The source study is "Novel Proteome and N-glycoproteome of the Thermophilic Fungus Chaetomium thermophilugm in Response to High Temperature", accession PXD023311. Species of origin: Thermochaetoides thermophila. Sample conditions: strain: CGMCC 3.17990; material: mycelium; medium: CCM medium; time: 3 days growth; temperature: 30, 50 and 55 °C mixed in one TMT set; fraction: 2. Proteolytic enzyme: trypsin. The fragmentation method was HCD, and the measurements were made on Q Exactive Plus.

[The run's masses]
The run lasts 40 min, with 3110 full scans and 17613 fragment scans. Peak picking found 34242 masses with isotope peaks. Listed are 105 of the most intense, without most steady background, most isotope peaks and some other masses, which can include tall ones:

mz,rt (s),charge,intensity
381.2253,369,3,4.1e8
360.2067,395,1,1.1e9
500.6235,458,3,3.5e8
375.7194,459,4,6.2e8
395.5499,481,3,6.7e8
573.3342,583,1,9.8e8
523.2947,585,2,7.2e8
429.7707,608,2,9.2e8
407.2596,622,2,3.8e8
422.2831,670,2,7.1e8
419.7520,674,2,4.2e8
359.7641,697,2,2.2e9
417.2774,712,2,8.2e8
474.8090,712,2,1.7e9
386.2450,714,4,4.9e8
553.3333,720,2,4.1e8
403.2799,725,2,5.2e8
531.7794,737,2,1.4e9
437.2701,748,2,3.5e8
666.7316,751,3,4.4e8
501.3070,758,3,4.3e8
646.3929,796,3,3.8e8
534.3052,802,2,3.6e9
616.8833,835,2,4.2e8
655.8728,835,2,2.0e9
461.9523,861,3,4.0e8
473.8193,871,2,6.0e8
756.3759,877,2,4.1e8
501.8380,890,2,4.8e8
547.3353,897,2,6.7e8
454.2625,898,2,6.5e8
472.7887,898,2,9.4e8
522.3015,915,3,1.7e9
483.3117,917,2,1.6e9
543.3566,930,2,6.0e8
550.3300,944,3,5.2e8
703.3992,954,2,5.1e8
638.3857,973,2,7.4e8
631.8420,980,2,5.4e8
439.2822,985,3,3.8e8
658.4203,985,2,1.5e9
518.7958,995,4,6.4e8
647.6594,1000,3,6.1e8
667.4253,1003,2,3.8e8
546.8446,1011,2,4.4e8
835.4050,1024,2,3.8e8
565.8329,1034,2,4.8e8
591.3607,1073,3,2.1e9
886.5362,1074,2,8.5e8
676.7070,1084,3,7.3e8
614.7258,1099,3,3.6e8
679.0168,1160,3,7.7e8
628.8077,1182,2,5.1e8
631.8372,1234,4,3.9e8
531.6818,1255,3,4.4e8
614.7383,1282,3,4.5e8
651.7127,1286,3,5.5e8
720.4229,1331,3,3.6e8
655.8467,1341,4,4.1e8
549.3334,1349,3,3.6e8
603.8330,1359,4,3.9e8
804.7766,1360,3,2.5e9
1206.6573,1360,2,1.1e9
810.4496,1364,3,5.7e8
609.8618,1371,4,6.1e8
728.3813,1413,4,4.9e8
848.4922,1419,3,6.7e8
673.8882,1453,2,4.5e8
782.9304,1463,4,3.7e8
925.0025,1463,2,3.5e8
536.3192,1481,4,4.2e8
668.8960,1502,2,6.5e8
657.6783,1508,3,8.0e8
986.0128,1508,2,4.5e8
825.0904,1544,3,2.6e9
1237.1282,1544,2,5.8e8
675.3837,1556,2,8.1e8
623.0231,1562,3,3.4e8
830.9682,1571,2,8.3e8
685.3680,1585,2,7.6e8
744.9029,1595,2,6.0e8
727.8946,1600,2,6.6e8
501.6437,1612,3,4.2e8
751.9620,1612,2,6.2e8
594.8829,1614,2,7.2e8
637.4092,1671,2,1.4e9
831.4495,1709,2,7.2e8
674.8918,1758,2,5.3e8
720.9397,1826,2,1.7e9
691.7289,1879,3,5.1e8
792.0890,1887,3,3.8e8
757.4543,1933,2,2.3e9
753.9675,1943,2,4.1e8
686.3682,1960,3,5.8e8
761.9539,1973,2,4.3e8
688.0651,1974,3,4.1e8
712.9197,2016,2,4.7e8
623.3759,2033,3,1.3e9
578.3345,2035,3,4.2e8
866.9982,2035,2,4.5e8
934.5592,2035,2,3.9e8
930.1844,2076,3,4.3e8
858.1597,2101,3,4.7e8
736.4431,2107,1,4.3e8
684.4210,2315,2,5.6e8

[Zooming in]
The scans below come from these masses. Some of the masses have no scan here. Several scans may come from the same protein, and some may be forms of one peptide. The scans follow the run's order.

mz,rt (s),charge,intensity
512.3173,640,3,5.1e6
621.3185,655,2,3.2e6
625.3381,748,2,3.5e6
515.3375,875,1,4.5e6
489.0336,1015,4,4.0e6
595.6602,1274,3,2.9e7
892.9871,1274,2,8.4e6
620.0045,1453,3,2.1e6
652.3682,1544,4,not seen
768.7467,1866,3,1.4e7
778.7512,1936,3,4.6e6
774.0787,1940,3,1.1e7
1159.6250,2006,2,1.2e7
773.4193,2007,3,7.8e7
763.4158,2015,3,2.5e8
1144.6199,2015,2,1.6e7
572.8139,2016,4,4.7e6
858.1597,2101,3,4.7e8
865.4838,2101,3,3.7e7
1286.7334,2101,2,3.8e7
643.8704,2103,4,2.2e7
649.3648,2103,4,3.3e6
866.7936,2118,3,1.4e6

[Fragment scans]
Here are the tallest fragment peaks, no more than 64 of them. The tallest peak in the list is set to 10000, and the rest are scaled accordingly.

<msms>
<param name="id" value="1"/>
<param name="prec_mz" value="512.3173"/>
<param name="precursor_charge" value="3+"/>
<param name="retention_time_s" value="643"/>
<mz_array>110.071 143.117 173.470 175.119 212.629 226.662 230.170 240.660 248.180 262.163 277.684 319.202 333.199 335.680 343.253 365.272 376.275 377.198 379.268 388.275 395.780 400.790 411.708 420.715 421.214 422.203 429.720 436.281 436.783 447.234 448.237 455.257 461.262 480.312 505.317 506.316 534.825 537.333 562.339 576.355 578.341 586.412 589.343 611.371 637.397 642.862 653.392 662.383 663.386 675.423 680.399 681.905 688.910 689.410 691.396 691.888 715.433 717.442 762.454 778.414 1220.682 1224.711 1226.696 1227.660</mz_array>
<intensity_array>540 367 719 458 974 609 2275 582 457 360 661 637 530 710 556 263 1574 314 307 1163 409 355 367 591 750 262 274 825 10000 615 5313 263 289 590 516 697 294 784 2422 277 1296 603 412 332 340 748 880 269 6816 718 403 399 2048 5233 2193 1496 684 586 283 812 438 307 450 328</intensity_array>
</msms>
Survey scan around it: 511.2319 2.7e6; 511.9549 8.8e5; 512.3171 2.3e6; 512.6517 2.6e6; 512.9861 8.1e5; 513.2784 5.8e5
Identified fragments: 376.275 (y1+) | 505.317 (y2+) | 576.355 (y3+) | 663.386 (y4+) | 778.414 (y5+) | 379.268 (b3++) | 436.783 (b4++) | 506.316 (prec-H2O+++) | 230.170 (whole tag)
What it could be:
1. [TMT6plex]-GIK[TMT6plex]N[Deamidated]SAEK[TMT6plex]: 98%
Source protein: Fructose-bisphosphate aldolase (CTHT_0050360, G0SD09, Chaetomium thermophilum)

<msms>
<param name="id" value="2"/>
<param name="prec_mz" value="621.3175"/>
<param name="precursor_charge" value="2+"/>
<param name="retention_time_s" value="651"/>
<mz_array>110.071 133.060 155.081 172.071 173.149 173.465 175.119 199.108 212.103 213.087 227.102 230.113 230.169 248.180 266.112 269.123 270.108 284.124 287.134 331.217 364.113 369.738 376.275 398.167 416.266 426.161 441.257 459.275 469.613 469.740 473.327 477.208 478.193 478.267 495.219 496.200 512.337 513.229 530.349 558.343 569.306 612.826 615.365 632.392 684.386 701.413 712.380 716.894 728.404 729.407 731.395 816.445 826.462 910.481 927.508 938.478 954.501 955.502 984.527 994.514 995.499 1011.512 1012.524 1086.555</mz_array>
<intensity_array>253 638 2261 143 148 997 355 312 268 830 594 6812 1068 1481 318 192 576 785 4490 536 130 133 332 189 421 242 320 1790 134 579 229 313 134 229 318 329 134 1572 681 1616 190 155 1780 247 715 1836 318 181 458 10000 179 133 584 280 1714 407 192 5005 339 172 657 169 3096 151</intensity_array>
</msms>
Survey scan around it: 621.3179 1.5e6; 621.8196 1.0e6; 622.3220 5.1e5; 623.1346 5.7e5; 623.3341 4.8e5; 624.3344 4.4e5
Identified fragments: 133.060 (y1+) | 230.113 (y2+) | 287.134 (y3+) | 513.229 (y5+) | 331.217 (b1+) | 459.275 (b2+) | 558.343 (b3+) | 615.365 (b4+) | 729.407 (b5+) | 826.462 (b6+) | 955.502 (b7+) | 1012.524 (b8+) | 212.103 (y2-H2O+) | 213.087 (y2-NH3+) | 269.123 (y3-H2O+) | 270.108 (y3-NH3+) | 398.167 (y4-H2O+) | 495.219 (y5-H2O+) | 496.200 (y5-NH3+) | 712.380 (b5-NH3+) | 938.478 (b7-NH3+) | 994.514 (b8-H2O+) | 995.499 (b8-NH3+) | 530.349 (a3+) | 701.413 (a5+) | 927.508 (a7+) | 984.527 (a8+) | 155.081 (int(GP)) | 172.071 (int(GN)) | 199.108 (int(PE-CO)) | 227.102 (int(PE)) | 266.112 (int(PEG-H2O)) | 284.124 (int(PEG)) | 230.169 (whole tag)
What it could be:
1. [TMT6plex]-TQVGNPEGPN: 99%
Source protein: Fructose-bisphosphate aldolase (CTHT_0050360, G0SD09, Chaetomium thermophilum)

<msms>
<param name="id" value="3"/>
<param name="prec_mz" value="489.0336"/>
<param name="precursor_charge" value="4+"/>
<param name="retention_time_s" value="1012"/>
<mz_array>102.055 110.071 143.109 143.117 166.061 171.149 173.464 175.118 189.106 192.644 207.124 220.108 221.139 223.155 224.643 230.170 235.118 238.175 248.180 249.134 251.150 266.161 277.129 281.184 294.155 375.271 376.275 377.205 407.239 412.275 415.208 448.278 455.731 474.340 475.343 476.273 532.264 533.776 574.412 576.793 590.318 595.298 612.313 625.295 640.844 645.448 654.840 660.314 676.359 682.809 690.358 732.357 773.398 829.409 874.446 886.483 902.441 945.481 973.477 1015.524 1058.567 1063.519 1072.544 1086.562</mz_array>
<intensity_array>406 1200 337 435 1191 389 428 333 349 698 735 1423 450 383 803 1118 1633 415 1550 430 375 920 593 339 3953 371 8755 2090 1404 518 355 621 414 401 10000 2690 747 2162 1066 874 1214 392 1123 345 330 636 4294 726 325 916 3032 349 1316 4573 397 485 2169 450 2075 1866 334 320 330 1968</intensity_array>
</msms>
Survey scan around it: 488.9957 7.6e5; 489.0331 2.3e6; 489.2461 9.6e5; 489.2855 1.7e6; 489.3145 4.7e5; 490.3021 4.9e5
Identified fragments: 376.275 (y1+) | 475.343 (y2+) | 238.175 (y2++) | 574.412 (y3+) | 645.448 (y4+) | 533.776 (b8++) | 590.318 (b9++) | 654.840 (b10++) | 690.358 (b11++) | 102.055 (immonium E) | 110.071 (immonium H) | 230.170 (whole tag)
What it could be:
1. [TMT6plex]-VH[Carbamidomethyl]IGGNSDLEAVVK[TMT6plex]: 50%
2. [TMT6plex]-VHIGGNSD[Carbamidomethyl]LEAVVK[TMT6plex]: 15%
Source protein: Glutaredoxin domain-containing protein (CTHT_0068860, G0SH63, Chaetomium thermophilum), if the peptide is right

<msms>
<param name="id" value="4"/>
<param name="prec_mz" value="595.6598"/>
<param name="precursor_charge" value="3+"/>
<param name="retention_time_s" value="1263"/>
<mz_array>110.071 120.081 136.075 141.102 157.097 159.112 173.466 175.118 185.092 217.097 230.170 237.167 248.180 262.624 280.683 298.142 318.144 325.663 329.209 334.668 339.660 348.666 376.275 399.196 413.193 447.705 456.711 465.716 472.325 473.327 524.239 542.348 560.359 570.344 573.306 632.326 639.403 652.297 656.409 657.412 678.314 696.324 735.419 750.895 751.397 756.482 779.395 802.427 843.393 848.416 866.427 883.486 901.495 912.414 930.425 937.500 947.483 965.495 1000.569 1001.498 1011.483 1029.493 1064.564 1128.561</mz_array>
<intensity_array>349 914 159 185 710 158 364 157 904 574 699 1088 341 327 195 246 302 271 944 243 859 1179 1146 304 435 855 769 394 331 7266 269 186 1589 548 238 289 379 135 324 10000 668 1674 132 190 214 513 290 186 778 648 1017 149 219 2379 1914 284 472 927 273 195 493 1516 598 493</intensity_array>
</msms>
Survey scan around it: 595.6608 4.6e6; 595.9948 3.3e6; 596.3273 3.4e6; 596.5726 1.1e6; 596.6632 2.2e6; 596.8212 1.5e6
Identified fragments: 376.275 (y1+) | 473.327 (y2+) | 237.167 (y2++) | 560.359 (y3+) | 280.683 (y3++) | 657.412 (y4+) | 329.209 (y4++) | 756.482 (y5+) | 524.239 (b2+) | 696.324 (b4+) | 843.393 (b5+) | 930.425 (b6+) | 1029.493 (b7+) | 1128.561 (b8+) | 542.348 (y3-H2O+) | 639.403 (y4-H2O+) | 632.326 (b4-CH4SO+) | 678.314 (b4-H2O+) | 779.395 (b5-CH4SO+) | 866.427 (b6-CH4SO+) | 912.414 (b6-H2O+) | 965.495 (b7-CH4SO+) | 1011.483 (b7-H2O+) | 1064.564 (b8-CH4SO+) | 1001.498 (a7+) | 157.097 (int(PS-CO)) | 185.092 (int(PS)) | 120.081 (immonium F) | 230.170 (whole tag)
What it could be:
1. [TMT6plex]-M[Oxidation]M[Oxidation]ATFSVVPSPK[TMT6plex]: 99%
Source protein: Tubulin beta chain (CTHT_0041050, G0SA54, Chaetomium thermophilum)

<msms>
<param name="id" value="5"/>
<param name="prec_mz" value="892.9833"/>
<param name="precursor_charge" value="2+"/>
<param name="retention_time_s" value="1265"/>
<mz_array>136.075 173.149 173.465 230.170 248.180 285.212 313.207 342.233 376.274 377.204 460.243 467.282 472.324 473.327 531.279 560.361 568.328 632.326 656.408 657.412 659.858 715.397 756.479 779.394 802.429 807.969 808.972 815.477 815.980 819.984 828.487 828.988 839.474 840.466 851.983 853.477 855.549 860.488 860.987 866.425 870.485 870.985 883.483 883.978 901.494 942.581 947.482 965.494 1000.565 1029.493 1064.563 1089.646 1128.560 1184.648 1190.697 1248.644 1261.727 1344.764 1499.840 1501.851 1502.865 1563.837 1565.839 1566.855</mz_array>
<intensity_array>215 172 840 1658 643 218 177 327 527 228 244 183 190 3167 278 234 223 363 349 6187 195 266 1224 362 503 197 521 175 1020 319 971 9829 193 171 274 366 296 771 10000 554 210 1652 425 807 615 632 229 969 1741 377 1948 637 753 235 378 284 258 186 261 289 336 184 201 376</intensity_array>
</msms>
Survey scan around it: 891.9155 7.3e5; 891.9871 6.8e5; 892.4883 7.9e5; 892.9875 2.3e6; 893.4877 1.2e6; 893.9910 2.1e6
Same neutral mass as scan 4, in a different charge state and at about the same time. Shared peaks include scan 4's b7+, b8+, y1+, y2+, y3+, y4+ and y5+.
Identified fragments: 376.274 (y1+) | 473.327 (y2+) | 560.361 (y3+) | 657.412 (y4+) | 756.479 (y5+) | 855.549 (y6+) | 942.581 (y7+) | 1089.646 (y8+) | 1190.697 (y9+) | 1261.727 (y10+) | 377.204 (b1+) | 1029.493 (b7+) | 1128.560 (b8+) | 1344.764 (y11-CH4SO+) | 460.243 (b2-CH4SO+) | 531.279 (b3-CH4SO+) | 632.326 (b4-CH4SO+) | 779.394 (b5-CH4SO+) | 866.425 (b6-CH4SO+) | 965.494 (b7-CH4SO+) | 1064.563 (b8-CH4SO+) | 1248.644 (b10-CH4SO+) | 860.987 (prec-CH4SO++) | 883.978 (prec-H2O++) | 230.170 (whole tag)
What it could be:
1. [TMT6plex]-M[Oxidation]M[Oxidation]ATFSVVPSPK[TMT6plex]: 99%
Source protein: Tubulin beta chain (CTHT_0041050, G0SA54, Chaetomium thermophilum)

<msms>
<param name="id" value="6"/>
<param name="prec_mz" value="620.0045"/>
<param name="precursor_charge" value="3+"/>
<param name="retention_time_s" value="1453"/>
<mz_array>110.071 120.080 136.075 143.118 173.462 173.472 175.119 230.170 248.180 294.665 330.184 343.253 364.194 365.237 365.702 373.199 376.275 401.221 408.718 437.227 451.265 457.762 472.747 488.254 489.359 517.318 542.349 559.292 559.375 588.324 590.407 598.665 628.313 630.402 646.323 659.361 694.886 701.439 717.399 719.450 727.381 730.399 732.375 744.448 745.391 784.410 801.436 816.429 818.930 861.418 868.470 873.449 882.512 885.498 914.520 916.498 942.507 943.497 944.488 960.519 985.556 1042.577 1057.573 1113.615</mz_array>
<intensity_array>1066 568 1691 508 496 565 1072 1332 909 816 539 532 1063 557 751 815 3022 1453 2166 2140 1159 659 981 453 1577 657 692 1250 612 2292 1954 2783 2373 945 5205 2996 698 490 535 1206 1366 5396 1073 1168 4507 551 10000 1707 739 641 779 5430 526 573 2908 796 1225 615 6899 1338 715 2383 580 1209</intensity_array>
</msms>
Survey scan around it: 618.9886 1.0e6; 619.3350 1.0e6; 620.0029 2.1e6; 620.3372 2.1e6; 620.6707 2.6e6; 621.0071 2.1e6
Identified fragments: 175.119 (y1+) | 451.265 (y3+) | 588.324 (y4+) | 294.665 (y4++) | 659.361 (y5+) | 330.184 (y5++) | 730.399 (y6+) | 365.702 (y6++) | 801.436 (y7+) | 401.221 (y7++) | 914.520 (y8+) | 457.762 (y8++) | 985.556 (y9+) | 1042.577 (y10+) | 1113.615 (y11+) | 488.254 (b2+) | 559.292 (b3+) | 646.323 (b4+) | 745.391 (b5+) | 816.429 (b6+) | 873.449 (b7+) | 944.488 (b8+) | 1057.573 (b9+) | 784.410 (y7-NH3+) | 628.313 (b4-H2O+) | 727.381 (b5-H2O+) | 717.399 (a5+) | 916.498 (a8+) | 110.071 (immonium H) | 136.075 (immonium Y) | 230.170 (whole tag)
What it could be:
1. [TMT6plex]-Q[Deamidated]EASVAGAIAAAHYIR: 90%
Source protein: Fructose-bisphosphate aldolase (CTHT_0050360, G0SD09, Chaetomium thermophilum)

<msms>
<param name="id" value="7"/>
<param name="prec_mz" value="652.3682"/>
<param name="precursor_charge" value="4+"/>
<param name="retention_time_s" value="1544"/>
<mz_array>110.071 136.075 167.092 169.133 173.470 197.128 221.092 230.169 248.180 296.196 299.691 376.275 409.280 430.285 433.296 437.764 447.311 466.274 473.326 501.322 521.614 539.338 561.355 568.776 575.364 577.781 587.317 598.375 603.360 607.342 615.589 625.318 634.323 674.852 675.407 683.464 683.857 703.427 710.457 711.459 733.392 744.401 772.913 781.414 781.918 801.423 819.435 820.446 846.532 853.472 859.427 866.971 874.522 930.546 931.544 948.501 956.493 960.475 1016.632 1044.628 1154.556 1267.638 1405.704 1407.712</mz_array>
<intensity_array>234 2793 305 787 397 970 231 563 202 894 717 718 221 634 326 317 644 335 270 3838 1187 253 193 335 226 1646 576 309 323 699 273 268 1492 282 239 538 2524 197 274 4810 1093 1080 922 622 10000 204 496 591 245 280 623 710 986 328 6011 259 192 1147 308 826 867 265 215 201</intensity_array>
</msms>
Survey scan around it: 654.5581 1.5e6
Identified fragments: 376.275 (y1+) | 447.311 (y2+) | 607.342 (y3+) | 744.401 (y4+) | 859.427 (y5+) | 960.475 (y6+) | 1154.556 (y7+) | 577.781 (y7++) | 1267.638 (y8+) | 634.323 (y8++) | 683.857 (y9++) | 733.392 (y10++) | 781.918 (y11++) | 521.614 (y11+++) | 866.971 (y13++) | 948.501 (y14++) | 430.285 (b2+) | 501.322 (b3+) | 598.375 (b4+) | 711.459 (b5+) | 874.522 (b6+) | 931.544 (b7+) | 1044.628 (b8+) | 568.776 (y7-H2O++) | 625.318 (y8-H2O++) | 674.852 (y9-H2O++) | 772.913 (y11-H2O++) | 473.326 (a3+) | 683.464 (a5+) | 846.532 (a6+) | 1016.632 (a8+) | 169.133 (int(PV-CO)) | 197.128 (int(PV)) | 221.092 (int(YG)) | 296.196 (int(PVV)) | 409.280 (int(IPVV)) | 603.360 (int(PVVLH[Carbamidomethyl])) | 110.071 (immonium H) | 136.075 (immonium Y) | 230.169 (whole tag)
What it could be:
1. [TMT6plex]-SIAPLYGIPVVLH[Carbamidomethyl]TDHC[Carbamidomethyl]AK[TMT6plex]: 90%
Source protein: Fructose-bisphosphate aldolase (CTHT_0050360, G0SD09, Chaetomium thermophilum)

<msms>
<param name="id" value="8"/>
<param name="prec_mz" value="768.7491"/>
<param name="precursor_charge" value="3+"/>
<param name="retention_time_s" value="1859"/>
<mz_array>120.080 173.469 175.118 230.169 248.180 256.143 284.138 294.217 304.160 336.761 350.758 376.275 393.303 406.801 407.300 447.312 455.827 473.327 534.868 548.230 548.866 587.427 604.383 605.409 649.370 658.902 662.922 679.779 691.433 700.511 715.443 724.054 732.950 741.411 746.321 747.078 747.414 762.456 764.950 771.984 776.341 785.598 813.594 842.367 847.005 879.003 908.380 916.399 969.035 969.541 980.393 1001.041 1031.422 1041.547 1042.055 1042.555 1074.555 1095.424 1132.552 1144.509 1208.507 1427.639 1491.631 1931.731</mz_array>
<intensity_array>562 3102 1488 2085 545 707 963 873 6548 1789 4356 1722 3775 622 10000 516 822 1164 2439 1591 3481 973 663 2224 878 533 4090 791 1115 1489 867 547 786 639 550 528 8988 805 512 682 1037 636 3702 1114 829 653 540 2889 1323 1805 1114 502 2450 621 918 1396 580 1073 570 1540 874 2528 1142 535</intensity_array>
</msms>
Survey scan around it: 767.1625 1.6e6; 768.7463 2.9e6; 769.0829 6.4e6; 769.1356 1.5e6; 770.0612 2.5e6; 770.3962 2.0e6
Identified fragments: 175.118 (y1+) | 304.160 (y2+) | 548.230 (y4+) | 776.341 (y6+) | 980.393 (y8+) | 1095.424 (y9+) | 1208.507 (y10+) | 1491.631 (y12+) | 746.321 (y12++) | 587.427 (b1+) | 294.217 (b1++) | 700.511 (b2+) | 350.758 (b2++) | 813.594 (b3+) | 407.300 (b3++) | 455.827 (b4++) | 548.866 (b5++) | 605.409 (b6++) | 662.922 (b7++) | 691.433 (b8++) | 764.950 (b9++) | 879.003 (b11++) | 1001.041 (b13++) | 916.399 (y8-CH4SO+) | 1031.422 (y9-CH4SO+) | 1144.509 (y10-CH4SO+) | 1427.639 (y12-CH4SO+) | 447.312 (b4-NH3++) | 785.598 (a3+) | 747.414 (prec-CH4SO+++) | 256.143 (int(PW-CO)) | 284.138 (int(PW)) | 230.169 (whole tag)
What it could be:
1. [TMT6plex]-K[TMT6plex]LLPWLDGM[Oxidation]LDEDER: 99%
Source protein: Fructose-bisphosphate aldolase (CTHT_0050360, G0SD09, Chaetomium thermophilum)

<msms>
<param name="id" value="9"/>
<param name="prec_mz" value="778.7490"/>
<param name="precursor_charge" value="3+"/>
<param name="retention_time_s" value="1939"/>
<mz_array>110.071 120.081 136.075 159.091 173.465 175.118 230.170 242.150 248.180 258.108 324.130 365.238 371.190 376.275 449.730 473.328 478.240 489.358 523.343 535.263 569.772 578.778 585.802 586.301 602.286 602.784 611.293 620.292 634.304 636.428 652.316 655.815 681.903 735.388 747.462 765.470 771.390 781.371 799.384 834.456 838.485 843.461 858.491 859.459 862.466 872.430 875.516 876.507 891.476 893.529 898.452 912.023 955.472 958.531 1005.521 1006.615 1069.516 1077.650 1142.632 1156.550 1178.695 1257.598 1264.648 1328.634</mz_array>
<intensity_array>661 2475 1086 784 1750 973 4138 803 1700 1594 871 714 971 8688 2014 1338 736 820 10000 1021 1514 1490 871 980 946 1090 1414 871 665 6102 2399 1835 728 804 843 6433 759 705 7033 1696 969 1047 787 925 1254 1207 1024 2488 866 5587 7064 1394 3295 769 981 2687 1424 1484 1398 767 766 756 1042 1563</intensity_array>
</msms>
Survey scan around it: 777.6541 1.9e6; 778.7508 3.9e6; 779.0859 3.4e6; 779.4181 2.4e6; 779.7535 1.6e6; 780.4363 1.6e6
Identified fragments: 376.275 (y1+) | 523.343 (y2+) | 636.428 (y3+) | 765.470 (y4+) | 893.529 (y5+) | 1006.615 (y6+) | 1077.650 (y7+) | 1178.695 (y8+) | 652.316 (b4+) | 799.384 (b5+) | 898.452 (b6+) | 955.472 (b7+) | 1069.516 (b8+) | 1156.550 (b9+) | 1257.598 (b10+) | 1328.634 (b11+) | 747.462 (y4-H2O+) | 875.516 (y5-H2O+) | 876.507 (y5-NH3+) | 634.304 (b4-H2O+) | 735.388 (b5-CH4SO+) | 781.371 (b5-H2O+) | 834.456 (b6-CH4SO+) | 891.476 (b7-CH4SO+) | 1005.521 (b8-CH4SO+) | 771.390 (a5+) | 242.150 (int(IQ)) | 258.108 (int(QE)) | 371.190 (int(IQE)) | 120.081 (immonium F) | 230.170 (whole tag)
What it could be:
1. [TMT6plex]-M[Oxidation]SSTFVGNSTAIQELFK[TMT6plex]: 99%
Source protein: Tubulin beta chain (CTHT_0041050, G0SA54, Chaetomium thermophilum)

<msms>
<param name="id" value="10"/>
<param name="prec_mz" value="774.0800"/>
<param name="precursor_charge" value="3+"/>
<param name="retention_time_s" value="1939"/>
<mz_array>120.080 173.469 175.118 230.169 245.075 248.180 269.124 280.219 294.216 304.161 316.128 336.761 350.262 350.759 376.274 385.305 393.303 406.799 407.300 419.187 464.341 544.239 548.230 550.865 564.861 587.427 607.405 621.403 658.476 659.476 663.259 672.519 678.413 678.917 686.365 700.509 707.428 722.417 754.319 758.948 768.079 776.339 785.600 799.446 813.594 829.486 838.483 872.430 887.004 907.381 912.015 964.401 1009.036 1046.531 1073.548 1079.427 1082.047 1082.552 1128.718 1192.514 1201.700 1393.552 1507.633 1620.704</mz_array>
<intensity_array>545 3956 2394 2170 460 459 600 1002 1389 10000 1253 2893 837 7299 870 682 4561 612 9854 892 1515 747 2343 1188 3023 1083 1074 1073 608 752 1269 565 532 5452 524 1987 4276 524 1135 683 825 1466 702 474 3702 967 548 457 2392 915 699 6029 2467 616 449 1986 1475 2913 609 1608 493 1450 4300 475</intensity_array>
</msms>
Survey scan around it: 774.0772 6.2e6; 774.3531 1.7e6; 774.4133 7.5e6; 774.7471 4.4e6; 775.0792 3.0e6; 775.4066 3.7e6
Compared with scan 8, the neutral mass is about 15.99 Da heavier. The peaks in common include scan 8's b2+, b2++, b3+, b3++, y1+, y2+, y4+ and y6+. Moved by the same mass, divided by the ion's charge: that scan's b11++ to 887.004, b13++ to 1009.036, y12+ to 1507.633, y12++ to 754.319.
Identified fragments: 175.118 (y1+) | 304.161 (y2+) | 419.187 (y3+) | 548.230 (y4+) | 663.259 (y5+) | 776.339 (y6+) | 907.381 (y7+) | 964.401 (y8+) | 1079.427 (y9+) | 1192.514 (y10+) | 1507.633 (y12+) | 754.319 (y12++) | 1620.704 (y13+) | 587.427 (b1+) | 294.216 (b1++) | 700.509 (b2+) | 350.759 (b2++) | 813.594 (b3+) | 407.300 (b3++) | 1128.718 (b5+) | 564.861 (b5++) | 621.403 (b6++) | 678.917 (b7++) | 707.428 (b8++) | 829.486 (b10++) | 887.004 (b11++) | 1009.036 (b13++) | 1073.548 (b14++) | 1393.552 (y11-NH3+) | 672.519 (a2+) | 785.600 (a3+) | 768.079 (prec-H2O+++) | 245.075 (int(DE)) | 316.128 (int(PW[Dioxidation])) | 544.239 (int(PW[Dioxidation]LD)) | 230.169 (whole tag)
What it could be:
1. [TMT6plex]-K[TMT6plex]LLPW[Dioxidation]LDGMLDEDER: 90%
Source protein: Fructose-bisphosphate aldolase (CTHT_0050360, G0SD09, Chaetomium thermophilum)

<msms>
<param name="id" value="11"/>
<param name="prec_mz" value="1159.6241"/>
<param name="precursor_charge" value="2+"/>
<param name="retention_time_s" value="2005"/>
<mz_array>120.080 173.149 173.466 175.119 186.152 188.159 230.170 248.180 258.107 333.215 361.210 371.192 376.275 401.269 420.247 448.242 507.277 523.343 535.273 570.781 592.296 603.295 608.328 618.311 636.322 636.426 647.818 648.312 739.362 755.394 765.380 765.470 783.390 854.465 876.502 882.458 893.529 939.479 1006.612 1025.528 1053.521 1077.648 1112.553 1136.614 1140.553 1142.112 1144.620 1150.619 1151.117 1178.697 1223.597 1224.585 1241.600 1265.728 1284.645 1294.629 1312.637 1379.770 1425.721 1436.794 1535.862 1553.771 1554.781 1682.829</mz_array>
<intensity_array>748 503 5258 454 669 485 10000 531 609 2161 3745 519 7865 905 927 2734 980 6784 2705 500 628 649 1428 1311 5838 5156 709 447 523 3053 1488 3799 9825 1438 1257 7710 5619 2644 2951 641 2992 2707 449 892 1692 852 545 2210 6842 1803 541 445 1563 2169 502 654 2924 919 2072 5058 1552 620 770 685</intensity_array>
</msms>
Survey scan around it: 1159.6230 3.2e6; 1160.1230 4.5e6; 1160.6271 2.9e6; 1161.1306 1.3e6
Against scan 9, this peptide measures about 15.99 Da lighter. Recurring here: that scan's y1+, y2+, y3+, y4+, y5+, y6+, y7+ and y8+. Shifted by that mass: scan 9's b4+ to 636.322, b5+ to 783.390, b6+ to 882.458, b7+ to 939.479, b8+ to 1053.521.
Identified fragments: 376.275 (y1+) | 523.343 (y2+) | 636.426 (y3+) | 765.470 (y4+) | 893.529 (y5+) | 1006.612 (y6+) | 1077.648 (y7+) | 1178.697 (y8+) | 1265.728 (y9+) | 1379.770 (y10+) | 1436.794 (y11+) | 1535.862 (y12+) | 361.210 (b1+) | 448.242 (b2+) | 535.273 (b3+) | 636.322 (b4+) | 783.390 (b5+) | 882.458 (b6+) | 939.479 (b7+) | 1053.521 (b8+) | 1140.553 (b9+) | 1241.600 (b10+) | 1312.637 (b11+) | 1425.721 (b12+) | 1553.771 (b13+) | 1682.829 (b14+) | 876.502 (y5-NH3+) | 618.311 (b4-H2O+) | 765.380 (b5-H2O+) | 1223.597 (b10-H2O+) | 1224.585 (b10-NH3+) | 1294.629 (b11-H2O+) | 333.215 (a1+) | 420.247 (a2+) | 507.277 (a3+) | 608.328 (a4+) | 755.394 (a5+) | 854.465 (a6+) | 1025.528 (a8+) | 1112.553 (a9+) | 1284.645 (a11+) | 1150.619 (prec-H2O++) | 1151.117 (prec-NH3++) | 258.107 (int(QE)) | 371.192 (int(IQE)) | 120.080 (immonium F) | 230.170 (whole tag) | 1554.781 (b13+ M+1)
What it could be:
1. [TMT6plex]-MSSTFVGNSTAIQELFK[TMT6plex]: 99%
Source protein: Tubulin beta chain (CTHT_0041050, G0SA54, Chaetomium thermophilum)

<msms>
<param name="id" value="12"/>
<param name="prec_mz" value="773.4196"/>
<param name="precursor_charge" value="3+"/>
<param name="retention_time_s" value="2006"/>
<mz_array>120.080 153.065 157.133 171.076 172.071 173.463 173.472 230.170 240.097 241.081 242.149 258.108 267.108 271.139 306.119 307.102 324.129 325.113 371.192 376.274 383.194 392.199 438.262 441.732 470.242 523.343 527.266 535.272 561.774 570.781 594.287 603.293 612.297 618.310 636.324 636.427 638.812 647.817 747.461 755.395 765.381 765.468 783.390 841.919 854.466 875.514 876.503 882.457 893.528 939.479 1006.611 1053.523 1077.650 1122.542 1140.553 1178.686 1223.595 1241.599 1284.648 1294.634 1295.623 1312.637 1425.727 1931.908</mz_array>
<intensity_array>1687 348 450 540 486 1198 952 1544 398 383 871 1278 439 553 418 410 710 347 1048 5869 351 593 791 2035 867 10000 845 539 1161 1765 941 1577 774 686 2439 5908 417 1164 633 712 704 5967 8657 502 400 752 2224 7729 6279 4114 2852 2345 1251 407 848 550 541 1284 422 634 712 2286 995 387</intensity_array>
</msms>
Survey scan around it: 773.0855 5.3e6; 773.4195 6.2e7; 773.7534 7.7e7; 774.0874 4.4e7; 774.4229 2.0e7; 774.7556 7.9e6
The same neutral mass as scan 11, at another charge and at about the same time. Shared peaks include scan 11's y1+, y2+, y3+, y4+, y5+, y6+, y7+ and y8+.
Identified fragments: 376.274 (y1+) | 523.343 (y2+) | 636.427 (y3+) | 765.468 (y4+) | 893.528 (y5+) | 1006.611 (y6+) | 1077.650 (y7+) | 1178.686 (y8+) | 535.272 (b3+) | 636.324 (b4+) | 783.390 (b5+) | 882.457 (b6+) | 939.479 (b7+) | 1053.523 (b8+) | 1140.553 (b9+) | 1241.599 (b10+) | 1312.637 (b11+) | 1425.727 (b12+) | 747.461 (y4-H2O+) | 875.514 (y5-H2O+) | 876.503 (y5-NH3+) | 438.262 (y5-H2O++) | 618.310 (b4-H2O+) | 765.381 (b5-H2O+) | 1122.542 (b9-H2O+) | 1223.595 (b10-H2O+) | 1294.634 (b11-H2O+) | 755.395 (a5+) | 854.466 (a6+) | 1284.648 (a11+) | 172.071 (int(GN)) | 240.097 (int(QE-H2O)) | 242.149 (int(IQ)) | 258.108 (int(QE)) | 271.139 (int(VGN)) | 371.192 (int(IQE)) | 120.080 (immonium F) | 230.170 (whole tag)
What it could be:
1. [TMT6plex]-MSSTFVGNSTAIQELFK[TMT6plex]: 99%
Source protein: Tubulin beta chain (CTHT_0041050, G0SA54, Chaetomium thermophilum)

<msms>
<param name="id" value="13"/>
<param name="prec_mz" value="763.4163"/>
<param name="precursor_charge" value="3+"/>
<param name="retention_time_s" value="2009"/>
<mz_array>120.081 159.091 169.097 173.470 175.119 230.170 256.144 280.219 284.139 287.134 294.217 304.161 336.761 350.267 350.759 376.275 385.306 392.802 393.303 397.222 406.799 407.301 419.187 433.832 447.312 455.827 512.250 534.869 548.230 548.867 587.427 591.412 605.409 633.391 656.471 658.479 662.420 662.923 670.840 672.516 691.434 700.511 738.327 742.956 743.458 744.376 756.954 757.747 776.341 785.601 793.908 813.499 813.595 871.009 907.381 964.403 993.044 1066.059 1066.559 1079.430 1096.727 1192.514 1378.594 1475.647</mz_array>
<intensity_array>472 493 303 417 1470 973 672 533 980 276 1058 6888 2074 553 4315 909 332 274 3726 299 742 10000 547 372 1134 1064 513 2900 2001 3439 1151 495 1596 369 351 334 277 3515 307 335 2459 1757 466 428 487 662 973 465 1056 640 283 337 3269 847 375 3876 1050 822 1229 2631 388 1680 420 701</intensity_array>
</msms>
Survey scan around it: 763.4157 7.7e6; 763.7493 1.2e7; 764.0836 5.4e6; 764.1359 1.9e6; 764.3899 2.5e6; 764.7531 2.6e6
Relative to scan 8, the neutral mass is about 16.00 Da lighter. Recurring here: scan 8's b5++, b6++, b7++, b8++, y1+, y2+, y4+ and y6+. Shifted by that mass, divided by the ion's charge: scan 8's b9++ to 756.954, b11++ to 871.009, b13++ to 993.044, y8+ to 964.403, y9+ to 1079.430.
Identified fragments: 175.119 (y1+) | 304.161 (y2+) | 419.187 (y3+) | 548.230 (y4+) | 776.341 (y6+) | 907.381 (y7+) | 964.403 (y8+) | 1079.430 (y9+) | 1192.514 (y10+) | 1378.594 (y11+) | 1475.647 (y12+) | 738.327 (y12++) | 587.427 (b1+) | 294.217 (b1++) | 700.511 (b2+) | 350.759 (b2++) | 813.595 (b3+) | 407.301 (b3++) | 455.827 (b4++) | 1096.727 (b5+) | 548.867 (b5++) | 605.409 (b6++) | 662.923 (b7++) | 691.434 (b8++) | 756.954 (b9++) | 813.499 (b10++) | 871.009 (b11++) | 993.044 (b13++) | 287.134 (y2-NH3+) | 447.312 (b4-NH3++) | 672.516 (a2+) | 785.601 (a3+) | 757.747 (prec-NH3+++) | 256.144 (int(PW-CO)) | 284.139 (int(PW)) | 397.222 (int(LPW)) | 512.250 (int(PWLD)) | 159.091 (immonium W) | 230.170 (whole tag)
What it could be:
1. [TMT6plex]-K[TMT6plex]LLPWLDGMLDEDER: 99%
Source protein: Fructose-bisphosphate aldolase (CTHT_0050360, G0SD09, Chaetomium thermophilum)

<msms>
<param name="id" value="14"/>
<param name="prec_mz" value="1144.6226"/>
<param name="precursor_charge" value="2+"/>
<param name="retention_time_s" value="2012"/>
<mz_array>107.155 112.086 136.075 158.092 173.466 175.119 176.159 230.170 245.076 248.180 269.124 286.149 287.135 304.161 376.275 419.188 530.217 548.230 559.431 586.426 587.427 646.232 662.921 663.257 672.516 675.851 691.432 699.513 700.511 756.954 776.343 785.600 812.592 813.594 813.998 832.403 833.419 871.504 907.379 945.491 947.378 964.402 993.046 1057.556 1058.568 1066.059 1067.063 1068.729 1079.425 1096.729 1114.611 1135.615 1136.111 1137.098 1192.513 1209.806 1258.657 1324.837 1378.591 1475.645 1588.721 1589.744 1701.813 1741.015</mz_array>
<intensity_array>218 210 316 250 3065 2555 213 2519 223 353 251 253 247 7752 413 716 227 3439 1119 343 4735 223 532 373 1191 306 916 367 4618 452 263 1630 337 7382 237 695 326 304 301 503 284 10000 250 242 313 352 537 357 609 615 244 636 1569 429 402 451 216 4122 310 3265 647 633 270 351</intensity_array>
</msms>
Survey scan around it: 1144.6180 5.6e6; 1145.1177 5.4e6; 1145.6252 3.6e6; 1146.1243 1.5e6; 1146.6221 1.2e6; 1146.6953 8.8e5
Same neutral mass as scan 13, at another charge and at about the same time. Recurring here: that scan's y4+, y6+, y7+, y8+, y9+, y10+, y11+ and y12+.
Identified fragments: 175.119 (y1+) | 304.161 (y2+) | 419.188 (y3+) | 548.230 (y4+) | 663.257 (y5+) | 776.343 (y6+) | 907.379 (y7+) | 964.402 (y8+) | 1079.425 (y9+) | 1192.513 (y10+) | 1378.591 (y11+) | 1475.645 (y12+) | 1588.721 (y13+) | 1701.813 (y14+) | 587.427 (b1+) | 700.511 (b2+) | 813.594 (b3+) | 1096.729 (b5+) | 1209.806 (b6+) | 1324.837 (b7+) | 662.921 (b7++) | 691.432 (b8++) | 756.954 (b9++) | 1741.015 (b11+) | 993.046 (b13++) | 1057.556 (b14++) | 158.092 (y1-NH3+) | 286.149 (y2-H2O+) | 287.135 (y2-NH3+) | 530.217 (y4-H2O+) | 646.232 (y5-NH3+) | 947.378 (y8-NH3+) | 559.431 (a1+) | 672.516 (a2+) | 785.600 (a3+) | 1068.729 (a5+) | 1135.615 (prec-H2O++) | 1136.111 (prec-NH3++) | 245.076 (int(DE)) | 112.086 (immonium R-NH3) | 230.170 (whole tag)
What it could be:
1. [TMT6plex]-K[TMT6plex]LLPWLDGMLDEDER: 99%
Source protein: Fructose-bisphosphate aldolase (CTHT_0050360, G0SD09, Chaetomium thermophilum)

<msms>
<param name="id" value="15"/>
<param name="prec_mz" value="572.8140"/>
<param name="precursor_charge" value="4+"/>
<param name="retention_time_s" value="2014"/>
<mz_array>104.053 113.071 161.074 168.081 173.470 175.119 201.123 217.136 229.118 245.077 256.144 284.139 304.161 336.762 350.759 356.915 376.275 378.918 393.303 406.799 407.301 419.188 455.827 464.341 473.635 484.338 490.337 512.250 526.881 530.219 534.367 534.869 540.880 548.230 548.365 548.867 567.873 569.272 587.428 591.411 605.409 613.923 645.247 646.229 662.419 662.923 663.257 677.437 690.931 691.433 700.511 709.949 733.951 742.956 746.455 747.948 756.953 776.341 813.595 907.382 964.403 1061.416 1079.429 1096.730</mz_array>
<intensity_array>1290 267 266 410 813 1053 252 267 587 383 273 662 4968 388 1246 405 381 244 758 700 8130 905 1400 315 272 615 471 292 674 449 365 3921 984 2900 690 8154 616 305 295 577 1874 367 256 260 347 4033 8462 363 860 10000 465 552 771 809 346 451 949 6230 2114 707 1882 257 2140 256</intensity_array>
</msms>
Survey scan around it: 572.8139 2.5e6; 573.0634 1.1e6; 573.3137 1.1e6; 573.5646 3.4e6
The same neutral mass as scan 13, in a different charge state and at about the same time. Recurring here: that scan's y1+, y2+, y3+, y4+, y6+, y7+, y8+ and y9+.
Identified fragments: 175.119 (y1+) | 304.161 (y2+) | 419.188 (y3+) | 548.230 (y4+) | 663.257 (y5+) | 776.341 (y6+) | 907.382 (y7+) | 964.403 (y8+) | 1079.429 (y9+) | 587.428 (b1+) | 700.511 (b2+) | 350.759 (b2++) | 813.595 (b3+) | 407.301 (b3++) | 455.827 (b4++) | 1096.730 (b5+) | 548.867 (b5++) | 605.409 (b6++) | 662.923 (b7++) | 691.433 (b8++) | 756.953 (b9++) | 530.219 (y4-H2O+) | 645.247 (y5-H2O+) | 646.229 (y5-NH3+) | 1061.416 (y9-H2O+) | 747.948 (b9-H2O++) | 201.123 (int(LD-CO)) | 229.118 (int(LD)) | 245.077 (int(DE)) | 256.144 (int(PW-CO)) | 284.139 (int(PW)) | 512.250 (int(PWLD)) | 569.272 (int(PWLDG)) | 104.053 (immonium M)
What it could be:
1. [TMT6plex]-K[TMT6plex]LLPWLDGMLDEDER: 99%
Source protein: Fructose-bisphosphate aldolase (CTHT_0050360, G0SD09, Chaetomium thermophilum)

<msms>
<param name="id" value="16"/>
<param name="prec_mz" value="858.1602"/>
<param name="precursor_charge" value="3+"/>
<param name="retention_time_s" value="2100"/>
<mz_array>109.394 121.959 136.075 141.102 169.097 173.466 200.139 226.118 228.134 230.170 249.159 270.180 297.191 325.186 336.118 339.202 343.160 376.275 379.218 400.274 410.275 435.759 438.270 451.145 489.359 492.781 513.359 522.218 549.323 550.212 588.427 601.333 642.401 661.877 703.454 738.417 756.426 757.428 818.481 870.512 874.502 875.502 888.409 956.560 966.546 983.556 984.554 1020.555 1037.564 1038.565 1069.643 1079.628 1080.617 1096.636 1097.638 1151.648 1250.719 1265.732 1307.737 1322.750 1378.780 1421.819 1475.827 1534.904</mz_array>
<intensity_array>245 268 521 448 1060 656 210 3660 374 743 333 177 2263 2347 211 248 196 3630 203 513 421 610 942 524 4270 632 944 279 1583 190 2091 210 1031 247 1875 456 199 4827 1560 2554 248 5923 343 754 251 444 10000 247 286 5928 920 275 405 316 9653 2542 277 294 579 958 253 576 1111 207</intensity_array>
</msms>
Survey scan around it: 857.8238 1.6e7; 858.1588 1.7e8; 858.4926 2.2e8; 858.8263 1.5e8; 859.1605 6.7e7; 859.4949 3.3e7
Identified fragments: 376.275 (y1+) | 489.359 (y2+) | 588.427 (y3+) | 703.454 (y4+) | 818.481 (y5+) | 875.502 (y6+) | 1038.565 (y7+) | 1151.648 (y8+) | 1250.719 (y9+) | 1307.737 (y10+) | 1378.780 (y11+) | 1475.827 (y12+) | 738.417 (y12++) | 400.274 (b2+) | 513.359 (b3+) | 642.401 (b4+) | 757.428 (b5+) | 870.512 (b6+) | 984.554 (b7+) | 1097.638 (b8+) | 1265.732 (b10+) | 1322.750 (b11+) | 1421.819 (b12+) | 1534.904 (b13+) | 1020.555 (y7-H2O+) | 966.546 (b7-H2O+) | 1079.628 (b8-H2O+) | 1080.617 (b8-NH3+) | 956.560 (a7+) | 1069.643 (a8+) | 141.102 (int(PA-CO)) | 169.097 (int(PA)) | 200.139 (int(LN-CO)) | 226.118 (int(PAG)) | 228.134 (int(LN)) | 270.180 (int(GVI)) | 325.186 (int(NLP)) | 336.118 (int(YGD)) | 339.202 (int(LPAG)) | 343.160 (int(DLN)) | 438.270 (int(LNLP)) | 451.145 (int(YGDD)) | 601.333 (int(PAGVIY)) | 136.075 (immonium Y) | 230.170 (whole tag)
What it could be:
1. [TMT6plex]-GILEDLNLPAGVIYGDDVLK[TMT6plex]: 99%
Source protein: Fructose-bisphosphate aldolase (CTHT_0050360, G0SD09, Chaetomium thermophilum)

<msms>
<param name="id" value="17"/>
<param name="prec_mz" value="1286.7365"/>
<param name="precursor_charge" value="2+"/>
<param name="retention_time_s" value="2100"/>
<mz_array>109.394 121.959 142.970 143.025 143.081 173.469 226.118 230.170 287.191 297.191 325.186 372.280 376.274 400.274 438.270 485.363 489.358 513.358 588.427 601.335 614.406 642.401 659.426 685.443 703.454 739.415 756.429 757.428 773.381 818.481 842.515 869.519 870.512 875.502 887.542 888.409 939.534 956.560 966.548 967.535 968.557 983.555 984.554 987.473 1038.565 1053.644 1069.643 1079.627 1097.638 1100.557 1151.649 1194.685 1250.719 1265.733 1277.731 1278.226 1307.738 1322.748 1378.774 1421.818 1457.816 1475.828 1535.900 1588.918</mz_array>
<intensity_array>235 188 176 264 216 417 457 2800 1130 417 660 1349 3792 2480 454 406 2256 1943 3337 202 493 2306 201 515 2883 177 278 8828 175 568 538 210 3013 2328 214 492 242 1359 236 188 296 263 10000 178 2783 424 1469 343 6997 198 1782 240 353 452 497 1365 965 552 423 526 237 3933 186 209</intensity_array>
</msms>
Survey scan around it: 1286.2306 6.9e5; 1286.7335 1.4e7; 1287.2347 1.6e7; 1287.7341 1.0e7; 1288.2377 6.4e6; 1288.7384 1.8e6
Same neutral mass as scan 16, in a different charge state and at about the same time. Shared peaks include scan 16's y5+, y6+, y7+, y8+, y9+, y10+, y11+ and y12+.
Identified fragments: 376.274 (y1+) | 489.358 (y2+) | 588.427 (y3+) | 703.454 (y4+) | 818.481 (y5+) | 875.502 (y6+) | 1038.565 (y7+) | 1151.649 (y8+) | 1250.719 (y9+) | 1307.738 (y10+) | 1378.774 (y11+) | 1475.828 (y12+) | 1588.918 (y13+) | 287.191 (b1+) | 400.274 (b2+) | 513.358 (b3+) | 642.401 (b4+) | 757.428 (b5+) | 870.512 (b6+) | 984.554 (b7+) | 1097.638 (b8+) | 1194.685 (b9+) | 1265.733 (b10+) | 1322.748 (b11+) | 1421.818 (b12+) | 685.443 (y4-H2O+) | 1457.816 (y12-H2O+) | 739.415 (b5-H2O+) | 966.548 (b7-H2O+) | 967.535 (b7-NH3+) | 1079.627 (b8-H2O+) | 372.280 (a2+) | 485.363 (a3+) | 614.406 (a4+) | 842.515 (a6+) | 956.560 (a7+) | 1069.643 (a8+) | 1277.731 (prec-H2O++) | 1278.226 (prec-NH3++) | 226.118 (int(PAG)) | 325.186 (int(NLP)) | 438.270 (int(LNLP)) | 601.335 (int(PAGVIY)) | 230.170 (whole tag)
What it could be:
1. [TMT6plex]-GILEDLNLPAGVIYGDDVLK[TMT6plex]: 99%
Source protein: Fructose-bisphosphate aldolase (CTHT_0050360, G0SD09, Chaetomium thermophilum)

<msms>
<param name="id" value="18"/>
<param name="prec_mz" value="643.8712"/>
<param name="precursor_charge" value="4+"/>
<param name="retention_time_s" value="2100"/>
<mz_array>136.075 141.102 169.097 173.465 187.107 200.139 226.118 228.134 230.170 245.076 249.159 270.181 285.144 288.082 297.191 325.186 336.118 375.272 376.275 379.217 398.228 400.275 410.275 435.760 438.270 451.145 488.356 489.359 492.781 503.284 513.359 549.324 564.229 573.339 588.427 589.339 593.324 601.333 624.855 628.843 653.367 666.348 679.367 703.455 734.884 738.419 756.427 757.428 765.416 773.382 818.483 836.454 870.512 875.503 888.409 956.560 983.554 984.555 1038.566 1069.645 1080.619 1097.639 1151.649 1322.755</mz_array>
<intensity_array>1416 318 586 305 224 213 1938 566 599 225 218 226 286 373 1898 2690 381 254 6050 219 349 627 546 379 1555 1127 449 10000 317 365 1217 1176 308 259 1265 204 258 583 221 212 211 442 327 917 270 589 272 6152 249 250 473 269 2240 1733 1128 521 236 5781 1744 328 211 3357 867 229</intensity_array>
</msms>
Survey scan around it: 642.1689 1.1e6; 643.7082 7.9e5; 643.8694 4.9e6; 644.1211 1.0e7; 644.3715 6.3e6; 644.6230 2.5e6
The same neutral mass as scan 17, at another charge and at about the same time. Shared peaks include that scan's y1+, y2+, y3+, y4+, y5+, y6+, y7+ and y8+.
Identified fragments: 376.275 (y1+) | 489.359 (y2+) | 588.427 (y3+) | 703.455 (y4+) | 818.483 (y5+) | 875.503 (y6+) | 1038.566 (y7+) | 1151.649 (y8+) | 738.419 (y12++) | 400.275 (b2+) | 513.359 (b3+) | 757.428 (b5+) | 870.512 (b6+) | 984.555 (b7+) | 1097.639 (b8+) | 1322.755 (b11+) | 1080.619 (b8-NH3+) | 956.560 (a7+) | 1069.645 (a8+) | 141.102 (int(PA-CO)) | 169.097 (int(PA)) | 200.139 (int(LN-CO)) | 226.118 (int(PAG)) | 228.134 (int(LN)) | 245.076 (int(ED)) | 270.181 (int(GVI)) | 288.082 (int(GDD)) | 325.186 (int(NLP)) | 336.118 (int(YGD)) | 438.270 (int(LNLP)) | 451.145 (int(YGDD)) | 601.333 (int(PAGVIY)) | 136.075 (immonium Y) | 230.170 (whole tag)
What it could be:
1. [TMT6plex]-GILEDLNLPAGVIYGDDVLK[TMT6plex]: 99%
Source protein: Fructose-bisphosphate aldolase (CTHT_0050360, G0SD09, Chaetomium thermophilum)

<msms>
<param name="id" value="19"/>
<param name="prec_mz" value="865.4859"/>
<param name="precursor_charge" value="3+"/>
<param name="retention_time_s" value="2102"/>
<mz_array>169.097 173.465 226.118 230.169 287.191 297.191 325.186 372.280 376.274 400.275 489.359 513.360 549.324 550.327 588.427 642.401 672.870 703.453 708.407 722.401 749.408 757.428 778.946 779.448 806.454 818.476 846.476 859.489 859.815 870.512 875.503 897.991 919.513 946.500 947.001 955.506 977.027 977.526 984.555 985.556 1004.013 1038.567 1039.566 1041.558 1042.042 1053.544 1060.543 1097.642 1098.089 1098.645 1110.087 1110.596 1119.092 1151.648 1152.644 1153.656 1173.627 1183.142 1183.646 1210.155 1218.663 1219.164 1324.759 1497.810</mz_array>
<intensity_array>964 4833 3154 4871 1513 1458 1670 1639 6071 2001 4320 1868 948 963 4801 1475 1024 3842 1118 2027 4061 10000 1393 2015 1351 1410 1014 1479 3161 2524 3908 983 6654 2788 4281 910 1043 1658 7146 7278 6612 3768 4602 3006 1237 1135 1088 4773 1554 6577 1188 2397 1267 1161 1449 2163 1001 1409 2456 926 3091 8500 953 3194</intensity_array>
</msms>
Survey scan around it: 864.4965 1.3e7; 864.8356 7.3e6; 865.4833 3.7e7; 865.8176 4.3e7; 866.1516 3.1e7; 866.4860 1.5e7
Identified fragments: none made
What it could be: no peptide assigned

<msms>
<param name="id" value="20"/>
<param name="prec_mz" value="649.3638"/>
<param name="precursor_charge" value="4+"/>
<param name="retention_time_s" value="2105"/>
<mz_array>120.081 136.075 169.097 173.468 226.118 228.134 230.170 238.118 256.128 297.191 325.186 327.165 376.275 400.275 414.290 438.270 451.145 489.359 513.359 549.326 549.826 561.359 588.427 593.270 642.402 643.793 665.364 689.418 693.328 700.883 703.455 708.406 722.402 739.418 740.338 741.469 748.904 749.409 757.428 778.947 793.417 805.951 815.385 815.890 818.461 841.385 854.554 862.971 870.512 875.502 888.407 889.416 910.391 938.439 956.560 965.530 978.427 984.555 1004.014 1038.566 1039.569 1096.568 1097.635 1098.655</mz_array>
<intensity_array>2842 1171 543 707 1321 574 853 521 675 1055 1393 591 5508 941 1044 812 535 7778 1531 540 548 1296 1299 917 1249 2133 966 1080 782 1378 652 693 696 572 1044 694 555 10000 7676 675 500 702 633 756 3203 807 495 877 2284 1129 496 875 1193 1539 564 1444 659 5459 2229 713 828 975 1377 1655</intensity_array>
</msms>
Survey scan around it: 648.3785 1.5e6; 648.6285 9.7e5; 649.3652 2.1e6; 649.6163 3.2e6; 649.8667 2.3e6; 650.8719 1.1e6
Identified fragments: none made
What it could be: not identified

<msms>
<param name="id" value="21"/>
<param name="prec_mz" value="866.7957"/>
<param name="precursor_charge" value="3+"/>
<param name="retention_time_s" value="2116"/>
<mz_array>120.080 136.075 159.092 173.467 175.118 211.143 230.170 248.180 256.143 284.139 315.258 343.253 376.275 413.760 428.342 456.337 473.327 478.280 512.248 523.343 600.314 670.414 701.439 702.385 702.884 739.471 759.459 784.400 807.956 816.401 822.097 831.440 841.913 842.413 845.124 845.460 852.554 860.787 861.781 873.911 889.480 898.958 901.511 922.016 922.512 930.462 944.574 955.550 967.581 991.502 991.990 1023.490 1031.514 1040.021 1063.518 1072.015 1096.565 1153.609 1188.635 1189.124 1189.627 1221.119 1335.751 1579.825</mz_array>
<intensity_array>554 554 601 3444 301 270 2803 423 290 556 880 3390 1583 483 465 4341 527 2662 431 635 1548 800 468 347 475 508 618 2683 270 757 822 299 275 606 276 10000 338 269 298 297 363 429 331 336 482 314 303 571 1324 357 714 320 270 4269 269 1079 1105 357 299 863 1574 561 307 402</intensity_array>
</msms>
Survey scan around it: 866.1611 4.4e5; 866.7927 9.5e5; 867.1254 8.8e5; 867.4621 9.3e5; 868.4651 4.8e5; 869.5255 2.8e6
Identified fragments: 376.275 (y1+) | 523.343 (y2+) | 670.414 (y3+) | 413.760 (y4++) | 955.550 (y5+) | 478.280 (y5++) | 600.314 (y7++) | 816.401 (y11++) | 873.911 (y12++) | 930.462 (y13++) | 1023.490 (y14++) | 1072.015 (y15++) | 343.253 (b1+) | 456.337 (b2+) | 739.471 (b4+) | 852.554 (b5+) | 967.581 (b6+) | 784.400 (y11-CH4SO++) | 841.913 (y12-CH4SO++) | 1040.021 (y15-CH4SO++) | 1063.518 (y15-NH3++) | 1335.751 (b10-CH4SO+) | 1579.825 (b12-CH4SO+) | 315.258 (a1+) | 428.342 (a2+) | 845.460 (prec-CH4SO+++) | 860.787 (prec-H2O+++) | 512.248 (int(PWLD)) | 120.080 (immonium F) | 159.092 (immonium W) | 230.170 (whole tag)
What it could be:
1. [TMT6plex]-LLPWLDGM[Oxidation]LDEDERFFK[TMT6plex]: 99%
Source protein: Fructose-bisphosphate aldolase (CTHT_0050360, G0SD09, Chaetomium thermophilum)

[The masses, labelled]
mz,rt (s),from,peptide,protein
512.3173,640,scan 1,[TMT6plex]-GIK[TMT6plex]N[Deamidated]SAEK[TMT6plex],Fructose-bisphosphate aldolase (G0SD09)
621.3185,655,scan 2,[TMT6plex]-TQVGNPEGPN,Fructose-bisphosphate aldolase (G0SD09)
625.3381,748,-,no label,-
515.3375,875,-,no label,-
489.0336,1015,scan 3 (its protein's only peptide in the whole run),[TMT6plex]-VH[Carbamidomethyl]IGGNSDLEAVVK[TMT6plex] (uncertain),"Glutaredoxin domain-containing protein (G0SH63), if the peptide is right (rests on one peptide)"
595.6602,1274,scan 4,[TMT6plex]-M[Oxidation]M[Oxidation]ATFSVVPSPK[TMT6plex],Tubulin beta chain (G0SA54)
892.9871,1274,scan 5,[TMT6plex]-M[Oxidation]M[Oxidation]ATFSVVPSPK[TMT6plex],Tubulin beta chain (G0SA54)
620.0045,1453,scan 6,[TMT6plex]-Q[Deamidated]EASVAGAIAAAHYIR,Fructose-bisphosphate aldolase (G0SD09)
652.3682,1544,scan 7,[TMT6plex]-SIAPLYGIPVVLH[Carbamidomethyl]TDHC[Carbamidomethyl]AK[TMT6plex],Fructose-bisphosphate aldolase (G0SD09)
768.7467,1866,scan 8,[TMT6plex]-K[TMT6plex]LLPWLDGM[Oxidation]LDEDER,Fructose-bisphosphate aldolase (G0SD09)
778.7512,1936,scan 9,[TMT6plex]-M[Oxidation]SSTFVGNSTAIQELFK[TMT6plex],Tubulin beta chain (G0SA54)
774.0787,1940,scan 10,[TMT6plex]-K[TMT6plex]LLPW[Dioxidation]LDGMLDEDER,Fructose-bisphosphate aldolase (G0SD09)
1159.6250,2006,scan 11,[TMT6plex]-MSSTFVGNSTAIQELFK[TMT6plex],Tubulin beta chain (G0SA54)
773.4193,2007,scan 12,[TMT6plex]-MSSTFVGNSTAIQELFK[TMT6plex],Tubulin beta chain (G0SA54)
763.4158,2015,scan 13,[TMT6plex]-K[TMT6plex]LLPWLDGMLDEDER,Fructose-bisphosphate aldolase (G0SD09)
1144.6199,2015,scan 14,[TMT6plex]-K[TMT6plex]LLPWLDGMLDEDER,Fructose-bisphosphate aldolase (G0SD09)
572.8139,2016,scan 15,[TMT6plex]-K[TMT6plex]LLPWLDGMLDEDER,Fructose-bisphosphate aldolase (G0SD09)
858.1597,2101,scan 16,[TMT6plex]-GILEDLNLPAGVIYGDDVLK[TMT6plex],Fructose-bisphosphate aldolase (G0SD09)
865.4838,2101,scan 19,no label,-
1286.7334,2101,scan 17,[TMT6plex]-GILEDLNLPAGVIYGDDVLK[TMT6plex],Fructose-bisphosphate aldolase (G0SD09)
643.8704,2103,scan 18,[TMT6plex]-GILEDLNLPAGVIYGDDVLK[TMT6plex],Fructose-bisphosphate aldolase (G0SD09)
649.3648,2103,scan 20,no label,-
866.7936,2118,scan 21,[TMT6plex]-LLPWLDGM[Oxidation]LDEDERFFK[TMT6plex],Fructose-bisphosphate aldolase (G0SD09)

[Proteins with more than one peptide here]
- Scans 1, 2, 6, 7, 8, 10, 13, 14, 15, 16, 17, 18 and 21: 7 peptides of Fructose-bisphosphate aldolase (CTHT_0050360, G0SD09, Chaetomium thermophilum). These scans cover residues 2-21, 74-134 and 291-300 of its 337 residues.
- Scans 4, 5, 9, 11 and 12: 2 peptides of Tubulin beta chain (CTHT_0041050, G0SA54, Chaetomium thermophilum). These scans cover residues 163-174 and 363-379 of its 447 residues.